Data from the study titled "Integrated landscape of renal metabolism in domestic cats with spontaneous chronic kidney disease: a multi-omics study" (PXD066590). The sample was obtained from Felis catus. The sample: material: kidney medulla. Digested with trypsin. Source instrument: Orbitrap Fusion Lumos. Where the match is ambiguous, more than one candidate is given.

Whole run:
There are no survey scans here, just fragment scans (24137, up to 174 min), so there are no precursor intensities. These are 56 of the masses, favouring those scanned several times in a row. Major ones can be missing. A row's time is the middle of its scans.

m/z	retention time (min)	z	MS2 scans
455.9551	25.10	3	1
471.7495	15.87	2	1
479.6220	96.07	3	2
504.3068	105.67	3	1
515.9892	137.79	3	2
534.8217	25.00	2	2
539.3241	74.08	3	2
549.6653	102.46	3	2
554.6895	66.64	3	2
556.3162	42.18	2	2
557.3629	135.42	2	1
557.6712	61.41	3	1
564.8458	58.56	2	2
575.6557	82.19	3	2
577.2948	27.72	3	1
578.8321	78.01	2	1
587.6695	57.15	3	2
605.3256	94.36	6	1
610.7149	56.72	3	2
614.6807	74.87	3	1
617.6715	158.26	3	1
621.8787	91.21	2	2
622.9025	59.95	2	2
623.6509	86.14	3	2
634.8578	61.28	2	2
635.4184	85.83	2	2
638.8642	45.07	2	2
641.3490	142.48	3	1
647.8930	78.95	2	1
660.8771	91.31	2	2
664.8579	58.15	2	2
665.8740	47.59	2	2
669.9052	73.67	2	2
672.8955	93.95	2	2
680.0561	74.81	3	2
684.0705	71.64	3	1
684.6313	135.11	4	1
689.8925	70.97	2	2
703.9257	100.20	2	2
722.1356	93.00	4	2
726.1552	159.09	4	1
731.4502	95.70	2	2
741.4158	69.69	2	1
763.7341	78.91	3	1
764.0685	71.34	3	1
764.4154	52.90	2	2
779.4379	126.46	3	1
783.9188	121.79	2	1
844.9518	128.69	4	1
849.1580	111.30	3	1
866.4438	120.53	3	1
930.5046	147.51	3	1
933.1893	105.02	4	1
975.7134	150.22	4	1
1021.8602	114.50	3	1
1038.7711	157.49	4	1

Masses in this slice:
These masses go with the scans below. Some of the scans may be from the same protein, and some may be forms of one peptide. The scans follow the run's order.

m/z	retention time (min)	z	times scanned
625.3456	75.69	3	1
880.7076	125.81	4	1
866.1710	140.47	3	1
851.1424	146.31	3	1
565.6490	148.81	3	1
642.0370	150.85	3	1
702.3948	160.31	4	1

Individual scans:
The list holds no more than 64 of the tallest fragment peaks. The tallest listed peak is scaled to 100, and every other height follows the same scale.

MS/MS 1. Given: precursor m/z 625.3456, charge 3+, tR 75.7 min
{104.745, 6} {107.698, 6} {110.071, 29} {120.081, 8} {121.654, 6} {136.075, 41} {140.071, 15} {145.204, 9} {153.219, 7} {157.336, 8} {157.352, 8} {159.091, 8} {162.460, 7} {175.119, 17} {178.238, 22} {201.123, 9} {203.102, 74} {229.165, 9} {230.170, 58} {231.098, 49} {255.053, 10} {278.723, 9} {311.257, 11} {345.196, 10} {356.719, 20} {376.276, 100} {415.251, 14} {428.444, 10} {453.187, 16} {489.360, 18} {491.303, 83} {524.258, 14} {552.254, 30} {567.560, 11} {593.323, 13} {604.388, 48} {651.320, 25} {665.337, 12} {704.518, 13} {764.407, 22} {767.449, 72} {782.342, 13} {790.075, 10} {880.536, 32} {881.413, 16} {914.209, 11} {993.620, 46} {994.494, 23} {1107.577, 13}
Putative peptide: TEVSNNHVLIYLDK(tmt)
Certainty: 99%
Lower-ranked matches: -
Source protein: Alpha-2-macroglobulin (A2M, A0ABI7YCN6)
Peak identities:
{104.745, 6}(unassigned) {107.698, 6}(unassigned) {110.071, 29}(immonium H) {120.081, 8}(unassigned) {121.654, 6}(unassigned) {136.075, 41}(immonium Y) {140.071, 15}(unassigned) {145.204, 9}(unassigned) {153.219, 7}(unassigned) {157.336, 8}(unassigned) {157.352, 8}(unassigned) {159.091, 8}(unassigned) {162.460, 7}(unassigned) {175.119, 17}(unassigned) {178.238, 22}(unassigned) {201.123, 9}(unassigned) {203.102, 74}(a2) {229.165, 9}(unassigned) {230.170, 58}(tag ion) {231.098, 49}(b2) {255.053, 10}(unassigned) {278.723, 9}(unassigned) {311.257, 11}(unassigned) {345.196, 10}(unassigned) {356.719, 20}(unassigned) {376.276, 100}(y1) {415.251, 14}(unassigned) {428.444, 10}(unassigned) {453.187, 16}(int(SNNH)) {489.360, 18}(unassigned) {491.303, 83}(y2) {524.258, 14}(unassigned) {552.254, 30}(unassigned) {567.560, 11}(unassigned) {593.323, 13}(unassigned) {604.388, 48}(y3) {651.320, 25}(unassigned) {665.337, 12}(unassigned) {704.518, 13}(unassigned) {764.407, 22}(unassigned) {767.449, 72}(y4) {782.342, 13}(b7) {790.075, 10}(unassigned) {880.536, 32}(y5) {881.413, 16}(b8) {914.209, 11}(unassigned) {993.620, 46}(y6) {994.494, 23}(b9) {1107.577, 13}(b10)

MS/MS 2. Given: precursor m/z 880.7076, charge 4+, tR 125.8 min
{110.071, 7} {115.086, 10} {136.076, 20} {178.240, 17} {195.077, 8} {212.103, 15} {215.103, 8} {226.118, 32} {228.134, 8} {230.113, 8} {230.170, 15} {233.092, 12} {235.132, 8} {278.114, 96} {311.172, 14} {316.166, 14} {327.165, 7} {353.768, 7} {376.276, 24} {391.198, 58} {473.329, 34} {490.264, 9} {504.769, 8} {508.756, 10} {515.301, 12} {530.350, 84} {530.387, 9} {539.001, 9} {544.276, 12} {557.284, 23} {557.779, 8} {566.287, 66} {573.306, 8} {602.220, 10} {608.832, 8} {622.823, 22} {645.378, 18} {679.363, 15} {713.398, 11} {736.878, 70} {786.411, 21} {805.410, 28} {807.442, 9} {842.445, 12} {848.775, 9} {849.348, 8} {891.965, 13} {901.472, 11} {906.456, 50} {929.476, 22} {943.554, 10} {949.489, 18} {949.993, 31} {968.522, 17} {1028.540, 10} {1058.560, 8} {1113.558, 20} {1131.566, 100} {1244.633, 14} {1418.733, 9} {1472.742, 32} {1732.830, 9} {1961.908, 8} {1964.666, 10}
Putative peptide: YNIVPEK(tmt)EESPFALDVQTVPQTC(cam)DGPK(tmt)
Certainty: 90%
Lower-ranked matches: -
Source protein: Alpha-2-macroglobulin (A2M, A0ABI7YCN6)
Peak identities:
{110.071, 7}(unassigned) {115.086, 10}(unassigned) {136.076, 20}(immonium Y) {178.240, 17}(unassigned) {195.077, 8}(unassigned) {212.103, 15}(int(QT-H2O)) {215.103, 8}(int(DV)) {226.118, 32}(int(PQ)) {228.134, 8}(int(NI)) {230.113, 8}(int(QT)) {230.170, 15}(tag ion) {233.092, 12}(unassigned) {235.132, 8}(unassigned) {278.114, 96}(b2) {311.172, 14}(unassigned) {316.166, 14}(int(PFA)) {327.165, 7}(int(PQT)) {353.768, 7}(unassigned) {376.276, 24}(y1) {391.198, 58}(b3) {473.329, 34}(y2) {490.264, 9}(b4) {504.769, 8}(unassigned) {508.756, 10}(y7-H2O(2+)) {515.301, 12}(unassigned) {530.350, 84}(y3) {530.387, 9}(unassigned) {539.001, 9}(unassigned) {544.276, 12}(int(PFALD)) {557.284, 23}(y8-H2O(2+)) {557.779, 8}(y8-NH3(2+)) {566.287, 66}(y8(2+)) {573.306, 8}(unassigned) {602.220, 10}(unassigned) {608.832, 8}(unassigned) {622.823, 22}(unassigned) {645.378, 18}(y4) {679.363, 15}(unassigned) {713.398, 11}(unassigned) {736.878, 70}(unassigned) {786.411, 21}(unassigned) {805.410, 28}(y5) {807.442, 9}(unassigned) {842.445, 12}(int(PEK(tmt)EE)) {848.775, 9}(unassigned) {849.348, 8}(unassigned) {891.965, 13}(unassigned) {901.472, 11}(unassigned) {906.456, 50}(y6) {929.476, 22}(y15(2+)) {943.554, 10}(unassigned) {949.489, 18}(unassigned) {949.993, 31}(unassigned) {968.522, 17}(unassigned) {1028.540, 10}(unassigned) {1058.560, 8}(unassigned) {1113.558, 20}(y8-H2O) {1131.566, 100}(y8) {1244.633, 14}(unassigned) {1418.733, 9}(b10) {1472.742, 32}(unassigned) {1732.830, 9}(unassigned) {1961.908, 8}(unassigned) {1964.666, 10}(unassigned)

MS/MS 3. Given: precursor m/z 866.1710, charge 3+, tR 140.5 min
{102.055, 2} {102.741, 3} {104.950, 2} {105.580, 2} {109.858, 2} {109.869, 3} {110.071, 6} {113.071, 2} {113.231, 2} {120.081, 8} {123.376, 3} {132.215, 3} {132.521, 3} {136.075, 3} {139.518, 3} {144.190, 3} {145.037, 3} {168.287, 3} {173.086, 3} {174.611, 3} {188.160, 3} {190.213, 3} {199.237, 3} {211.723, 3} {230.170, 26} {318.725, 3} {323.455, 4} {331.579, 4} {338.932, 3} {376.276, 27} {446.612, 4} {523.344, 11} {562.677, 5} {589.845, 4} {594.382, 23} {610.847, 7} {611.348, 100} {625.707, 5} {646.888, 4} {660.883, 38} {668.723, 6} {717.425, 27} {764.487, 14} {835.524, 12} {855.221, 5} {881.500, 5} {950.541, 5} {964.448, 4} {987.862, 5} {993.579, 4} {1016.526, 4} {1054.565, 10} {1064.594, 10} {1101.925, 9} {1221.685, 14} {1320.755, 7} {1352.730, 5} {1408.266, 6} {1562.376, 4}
Putative peptide: (tmt)-K(tmt)EYGGLDVLVNN(deam)AGIAFK(tmt)
Certainty: 95%
Lower-ranked matches: -
Source protein: Carbonyl reductase 1 (A0ABI8AGE4)
Peak identities:
{102.055, 2}(immonium E) {102.741, 3}(unassigned) {104.950, 2}(unassigned) {105.580, 2}(unassigned) {109.858, 2}(unassigned) {109.869, 3}(unassigned) {110.071, 6}(unassigned) {113.071, 2}(unassigned) {113.231, 2}(unassigned) {120.081, 8}(immonium F) {123.376, 3}(unassigned) {132.215, 3}(unassigned) {132.521, 3}(unassigned) {136.075, 3}(immonium Y) {139.518, 3}(unassigned) {144.190, 3}(unassigned) {145.037, 3}(unassigned) {168.287, 3}(unassigned) {173.086, 3}(unassigned) {174.611, 3}(unassigned) {188.160, 3}(unassigned) {190.213, 3}(unassigned) {199.237, 3}(unassigned) {211.723, 3}(unassigned) {230.170, 26}(tag ion) {318.725, 3}(unassigned) {323.455, 4}(unassigned) {331.579, 4}(unassigned) {338.932, 3}(unassigned) {376.276, 27}(y1) {446.612, 4}(unassigned) {523.344, 11}(y2) {562.677, 5}(unassigned) {589.845, 4}(unassigned) {594.382, 23}(y3) {610.847, 7}(unassigned) {611.348, 100}(b7(2+)) {625.707, 5}(unassigned) {646.888, 4}(unassigned) {660.883, 38}(b8(2+)) {668.723, 6}(unassigned) {717.425, 27}(b9(2+)) {764.487, 14}(y5) {835.524, 12}(y6) {855.221, 5}(unassigned) {881.500, 5}(b12(2+)) {950.541, 5}(unassigned) {964.448, 4}(unassigned) {987.862, 5}(unassigned) {993.579, 4}(b5) {1016.526, 4}(unassigned) {1054.565, 10}(unassigned) {1064.594, 10}(y8) {1101.925, 9}(unassigned) {1221.685, 14}(b7) {1320.755, 7}(b8) {1352.730, 5}(unassigned) {1408.266, 6}(unassigned) {1562.376, 4}(unassigned)

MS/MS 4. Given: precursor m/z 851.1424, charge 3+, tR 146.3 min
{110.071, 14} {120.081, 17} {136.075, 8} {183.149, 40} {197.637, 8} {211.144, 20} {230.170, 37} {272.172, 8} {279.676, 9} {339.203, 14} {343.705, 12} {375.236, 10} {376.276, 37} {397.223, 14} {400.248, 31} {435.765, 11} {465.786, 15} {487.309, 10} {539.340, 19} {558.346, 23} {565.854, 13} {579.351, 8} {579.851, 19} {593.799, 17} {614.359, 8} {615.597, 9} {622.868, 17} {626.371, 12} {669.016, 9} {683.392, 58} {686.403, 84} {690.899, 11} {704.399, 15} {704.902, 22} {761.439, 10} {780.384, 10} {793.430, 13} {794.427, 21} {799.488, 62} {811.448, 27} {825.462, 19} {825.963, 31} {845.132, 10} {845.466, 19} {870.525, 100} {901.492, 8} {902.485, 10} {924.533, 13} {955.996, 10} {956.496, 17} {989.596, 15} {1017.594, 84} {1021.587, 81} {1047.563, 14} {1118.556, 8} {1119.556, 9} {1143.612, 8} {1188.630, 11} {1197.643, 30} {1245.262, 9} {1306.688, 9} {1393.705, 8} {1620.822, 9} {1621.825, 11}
Putative peptide: (tmt)-SGLAQLAFPLSSEPIQGSYK(tmt)
Certainty: 99%
Lower-ranked matches: -
Source protein: Alpha-2-macroglobulin (A2M, A0ABI7YCN6)
Peak identities:
{110.071, 14}(unassigned) {120.081, 17}(immonium F) {136.075, 8}(immonium Y) {183.149, 40}(int(PL-CO)) {197.637, 8}(unassigned) {211.144, 20}(int(PL)) {230.170, 37}(tag ion) {272.172, 8}(unassigned) {279.676, 9}(unassigned) {339.203, 14}(int(PIQ)) {343.705, 12}(unassigned) {375.236, 10}(unassigned) {376.276, 37}(y1) {397.223, 14}(y5-H2O(2+)) {400.248, 31}(unassigned) {435.765, 11}(unassigned) {465.786, 15}(unassigned) {487.309, 10}(b3) {539.340, 19}(y2) {558.346, 23}(b4) {565.854, 13}(unassigned) {579.351, 8}(unassigned) {579.851, 19}(unassigned) {593.799, 17}(unassigned) {614.359, 8}(unassigned) {615.597, 9}(unassigned) {622.868, 17}(unassigned) {626.371, 12}(y3) {669.016, 9}(unassigned) {683.392, 58}(y4) {686.403, 84}(b5) {690.899, 11}(unassigned) {704.399, 15}(unassigned) {704.902, 22}(unassigned) {761.439, 10}(unassigned) {780.384, 10}(unassigned) {793.430, 13}(unassigned) {794.427, 21}(y5-NH3) {799.488, 62}(b6) {811.448, 27}(y5) {825.462, 19}(unassigned) {825.963, 31}(unassigned) {845.132, 10}(unassigned) {845.466, 19}(p-NH3(3+)) {870.525, 100}(b7) {901.492, 8}(unassigned) {902.485, 10}(unassigned) {924.533, 13}(y6) {955.996, 10}(unassigned) {956.496, 17}(unassigned) {989.596, 15}(a8) {1017.594, 84}(b8) {1021.587, 81}(y7) {1047.563, 14}(unassigned) {1118.556, 8}(unassigned) {1119.556, 9}(unassigned) {1143.612, 8}(unassigned) {1188.630, 11}(unassigned) {1197.643, 30}(unassigned) {1245.262, 9}(unassigned) {1306.688, 9}(y10-H2O) {1393.705, 8}(unassigned) {1620.822, 9}(unassigned) {1621.825, 11}(unassigned)

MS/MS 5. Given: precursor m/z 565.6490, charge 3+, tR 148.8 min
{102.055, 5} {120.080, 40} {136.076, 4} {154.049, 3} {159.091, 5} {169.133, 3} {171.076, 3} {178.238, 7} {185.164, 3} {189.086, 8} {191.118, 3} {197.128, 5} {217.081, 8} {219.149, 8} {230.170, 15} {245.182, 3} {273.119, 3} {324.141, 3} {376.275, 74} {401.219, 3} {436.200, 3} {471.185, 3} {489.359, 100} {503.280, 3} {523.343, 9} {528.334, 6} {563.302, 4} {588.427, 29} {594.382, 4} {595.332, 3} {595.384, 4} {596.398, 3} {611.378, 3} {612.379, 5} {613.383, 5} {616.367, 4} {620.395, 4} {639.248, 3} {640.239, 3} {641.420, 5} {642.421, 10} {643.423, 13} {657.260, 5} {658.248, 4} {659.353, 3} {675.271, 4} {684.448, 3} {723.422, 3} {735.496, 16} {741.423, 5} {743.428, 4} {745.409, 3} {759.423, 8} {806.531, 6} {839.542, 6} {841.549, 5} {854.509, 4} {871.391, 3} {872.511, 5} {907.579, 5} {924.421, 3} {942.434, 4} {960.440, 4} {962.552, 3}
Putative peptide: SEGNTWLTAFVLK(tmt)
Certainty: 99%
Lower-ranked matches: -
Source protein: Alpha-2-macroglobulin (A2M, A0ABI7YCN6)
Peak identities:
{102.055, 5}(immonium E) {120.080, 40}(immonium F) {136.076, 4}(unassigned) {154.049, 3}(unassigned) {159.091, 5}(immonium W) {169.133, 3}(unassigned) {171.076, 3}(unassigned) {178.238, 7}(unassigned) {185.164, 3}(unassigned) {189.086, 8}(a2) {191.118, 3}(unassigned) {197.128, 5}(unassigned) {217.081, 8}(b2) {219.149, 8}(unassigned) {230.170, 15}(tag ion) {245.182, 3}(y2(2+)) {273.119, 3}(int(GNT)) {324.141, 3}(unassigned) {376.275, 74}(y1) {401.219, 3}(int(TWL)) {436.200, 3}(unassigned) {471.185, 3}(b5-H2O) {489.359, 100}(y2) {503.280, 3}(unassigned) {523.343, 9}(unassigned) {528.334, 6}(unassigned) {563.302, 4}(unassigned) {588.427, 29}(y3) {594.382, 4}(unassigned) {595.332, 3}(unassigned) {595.384, 4}(unassigned) {596.398, 3}(unassigned) {611.378, 3}(unassigned) {612.379, 5}(unassigned) {613.383, 5}(unassigned) {616.367, 4}(unassigned) {620.395, 4}(unassigned) {639.248, 3}(unassigned) {640.239, 3}(unassigned) {641.420, 5}(unassigned) {642.421, 10}(unassigned) {643.423, 13}(unassigned) {657.260, 5}(b6-H2O) {658.248, 4}(b6-NH3) {659.353, 3}(unassigned) {675.271, 4}(b6) {684.448, 3}(unassigned) {723.422, 3}(unassigned) {735.496, 16}(y4) {741.423, 5}(unassigned) {743.428, 4}(unassigned) {745.409, 3}(unassigned) {759.423, 8}(unassigned) {806.531, 6}(y5) {839.542, 6}(unassigned) {841.549, 5}(unassigned) {854.509, 4}(unassigned) {871.391, 3}(b8-H2O) {872.511, 5}(unassigned) {907.579, 5}(y6) {924.421, 3}(unassigned) {942.434, 4}(b9-H2O) {960.440, 4}(b9) {962.552, 3}(unassigned)

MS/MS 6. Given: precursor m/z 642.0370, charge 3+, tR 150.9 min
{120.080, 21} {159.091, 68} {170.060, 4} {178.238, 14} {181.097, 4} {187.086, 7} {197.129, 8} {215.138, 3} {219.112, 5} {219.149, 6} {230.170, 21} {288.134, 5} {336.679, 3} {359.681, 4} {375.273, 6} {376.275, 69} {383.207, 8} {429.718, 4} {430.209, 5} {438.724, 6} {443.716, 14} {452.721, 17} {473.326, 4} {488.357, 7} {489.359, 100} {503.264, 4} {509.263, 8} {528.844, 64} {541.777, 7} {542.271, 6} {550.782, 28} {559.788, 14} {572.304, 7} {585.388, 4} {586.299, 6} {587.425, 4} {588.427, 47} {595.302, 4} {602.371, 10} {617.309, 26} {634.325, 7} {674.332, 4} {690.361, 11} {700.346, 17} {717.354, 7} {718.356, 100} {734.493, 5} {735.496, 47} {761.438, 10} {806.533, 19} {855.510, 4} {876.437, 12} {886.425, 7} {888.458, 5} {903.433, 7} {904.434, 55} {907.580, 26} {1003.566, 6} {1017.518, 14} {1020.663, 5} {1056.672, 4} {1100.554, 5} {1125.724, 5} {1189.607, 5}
Relative to scan 5, this peptide measures about 229.16 Da heavier. Recurring here: scan 5's y1, y2, y3, y4, y5 and y6. Shifted by that mass: that scan's b6 to 904.434, b9 to 1189.607.
Putative peptide: (tmt)-SEGNTWLTAFVLK(tmt)
Certainty: 99%
Lower-ranked matches: -
Source protein: Alpha-2-macroglobulin (A2M, A0ABI7YCN6)
Peak identities:
{120.080, 21}(immonium F) {159.091, 68}(immonium W) {170.060, 4}(unassigned) {178.238, 14}(unassigned) {181.097, 4}(unassigned) {187.086, 7}(unassigned) {197.129, 8}(int(LT-H2O)) {215.138, 3}(int(LT)) {219.112, 5}(int(AF)) {219.149, 6}(unassigned) {230.170, 21}(tag ion) {288.134, 5}(int(TW)) {336.679, 3}(unassigned) {359.681, 4}(unassigned) {375.273, 6}(unassigned) {376.275, 69}(y1) {383.207, 8}(unassigned) {429.718, 4}(unassigned) {430.209, 5}(unassigned) {438.724, 6}(unassigned) {443.716, 14}(unassigned) {452.721, 17}(unassigned) {473.326, 4}(unassigned) {488.357, 7}(unassigned) {489.359, 100}(y2) {503.264, 4}(b3) {509.263, 8}(unassigned) {528.844, 64}(unassigned) {541.777, 7}(unassigned) {542.271, 6}(unassigned) {550.782, 28}(unassigned) {559.788, 14}(unassigned) {572.304, 7}(unassigned) {585.388, 4}(unassigned) {586.299, 6}(unassigned) {587.425, 4}(unassigned) {588.427, 47}(y3) {595.302, 4}(unassigned) {602.371, 10}(unassigned) {617.309, 26}(b4) {634.325, 7}(unassigned) {674.332, 4}(unassigned) {690.361, 11}(a5) {700.346, 17}(b5-H2O) {717.354, 7}(unassigned) {718.356, 100}(b5) {734.493, 5}(unassigned) {735.496, 47}(y4) {761.438, 10}(unassigned) {806.533, 19}(y5) {855.510, 4}(unassigned) {876.437, 12}(a6) {886.425, 7}(b6-H2O) {888.458, 5}(unassigned) {903.433, 7}(unassigned) {904.434, 55}(b6) {907.580, 26}(y6) {1003.566, 6}(unassigned) {1017.518, 14}(b7) {1020.663, 5}(y7) {1056.672, 4}(unassigned) {1100.554, 5}(b8-H2O) {1125.724, 5}(unassigned) {1189.607, 5}(b9)

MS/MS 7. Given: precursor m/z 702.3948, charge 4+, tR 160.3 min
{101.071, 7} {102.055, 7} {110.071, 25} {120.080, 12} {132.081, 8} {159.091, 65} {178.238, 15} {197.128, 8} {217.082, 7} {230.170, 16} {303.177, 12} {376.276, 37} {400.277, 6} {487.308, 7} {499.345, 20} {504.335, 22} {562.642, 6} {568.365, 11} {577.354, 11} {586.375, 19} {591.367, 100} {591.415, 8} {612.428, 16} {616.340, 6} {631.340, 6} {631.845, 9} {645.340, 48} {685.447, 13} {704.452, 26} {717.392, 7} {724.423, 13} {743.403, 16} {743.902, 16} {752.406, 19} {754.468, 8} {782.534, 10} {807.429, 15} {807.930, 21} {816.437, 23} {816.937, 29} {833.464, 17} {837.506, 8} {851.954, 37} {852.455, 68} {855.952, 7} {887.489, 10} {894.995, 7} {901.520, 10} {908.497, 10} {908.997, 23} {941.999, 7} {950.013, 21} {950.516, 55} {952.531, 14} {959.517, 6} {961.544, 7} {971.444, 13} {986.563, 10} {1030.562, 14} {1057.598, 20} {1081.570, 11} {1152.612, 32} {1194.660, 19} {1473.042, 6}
Putative peptide: (tmt)-AYIFIDEAHITQALTWLSQK(tmt)
Certainty: 99%
Lower-ranked matches: -
Source protein: Alpha-2-macroglobulin (A2M, A0ABI7YCN6)
Peak identities:
{101.071, 7}(immonium Q) {102.055, 7}(immonium E) {110.071, 25}(immonium H) {120.080, 12}(immonium F) {132.081, 8}(unassigned) {159.091, 65}(immonium W) {178.238, 15}(unassigned) {197.128, 8}(unassigned) {217.082, 7}(unassigned) {230.170, 16}(tag ion) {303.177, 12}(unassigned) {376.276, 37}(y1) {400.277, 6}(unassigned) {487.308, 7}(y2-NH3) {499.345, 20}(unassigned) {504.335, 22}(y2) {562.642, 6}(unassigned) {568.365, 11}(unassigned) {577.354, 11}(b3) {586.375, 19}(unassigned) {591.367, 100}(y3) {591.415, 8}(unassigned) {612.428, 16}(unassigned) {616.340, 6}(unassigned) {631.340, 6}(unassigned) {631.845, 9}(unassigned) {645.340, 48}(b9(2+)) {685.447, 13}(unassigned) {704.452, 26}(y4) {717.392, 7}(unassigned) {724.423, 13}(b4) {743.403, 16}(b11-H2O(2+)) {743.902, 16}(b11-H2O(2+) isotope) {752.406, 19}(b11(2+)) {754.468, 8}(unassigned) {782.534, 10}(unassigned) {807.429, 15}(b12-H2O(2+)) {807.930, 21}(b12-H2O(2+) isotope) {816.437, 23}(b12(2+)) {816.937, 29}(b12(2+) isotope) {833.464, 17}(unassigned) {837.506, 8}(b5) {851.954, 37}(b13(2+)) {852.455, 68}(b13(2+) isotope) {855.952, 7}(unassigned) {887.489, 10}(unassigned) {894.995, 7}(unassigned) {901.520, 10}(unassigned) {908.497, 10}(b14(2+)) {908.997, 23}(unassigned) {941.999, 7}(unassigned) {950.013, 21}(b15-H2O(2+)) {950.516, 55}(unassigned) {952.531, 14}(b6) {959.517, 6}(unassigned) {961.544, 7}(unassigned) {971.444, 13}(unassigned) {986.563, 10}(unassigned) {1030.562, 14}(unassigned) {1057.598, 20}(unassigned) {1081.570, 11}(b7) {1152.612, 32}(b8) {1194.660, 19}(unassigned) {1473.042, 6}(unassigned)
Likely co-fragmented peptide: (tmt)-VAVSVSEELGTTLVHAVAVTVVDGAR (4+), giving y3 303.177, b2 400.277, b3 499.345, b4 586.375, y6 616.340, b5 685.447, y7 717.392, y9 887.489, b7 901.520, y10 986.563, b8 1030.562, y11 1057.598, y12 1194.660

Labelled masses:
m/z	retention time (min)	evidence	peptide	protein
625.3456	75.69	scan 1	TEVSNNHVLIYLDK(tmt)	A2M
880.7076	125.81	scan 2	YNIVPEK(tmt)EESPFALDVQTVPQTC(cam)DGPK(tmt)	A2M
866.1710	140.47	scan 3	(tmt)-K(tmt)EYGGLDVLVNN(deam)AGIAFK(tmt)	Carbonyl reductase 1 (A0ABI8AGE4)
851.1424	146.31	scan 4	(tmt)-SGLAQLAFPLSSEPIQGSYK(tmt)	A2M
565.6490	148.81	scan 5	SEGNTWLTAFVLK(tmt)	A2M
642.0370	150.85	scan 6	(tmt)-SEGNTWLTAFVLK(tmt)	A2M
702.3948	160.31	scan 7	(tmt)-AYIFIDEAHITQALTWLSQK(tmt)	A2M

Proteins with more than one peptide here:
- Scans 1, 2, 4, 5, 6 and 7: 5 peptides of Alpha-2-macroglobulin (A2M, A0ABI7YCN6). These scans cover residues 174-193, 1025-1037, 1044-1063, 1320-1346 and 1398-1411 of its 1464 residues.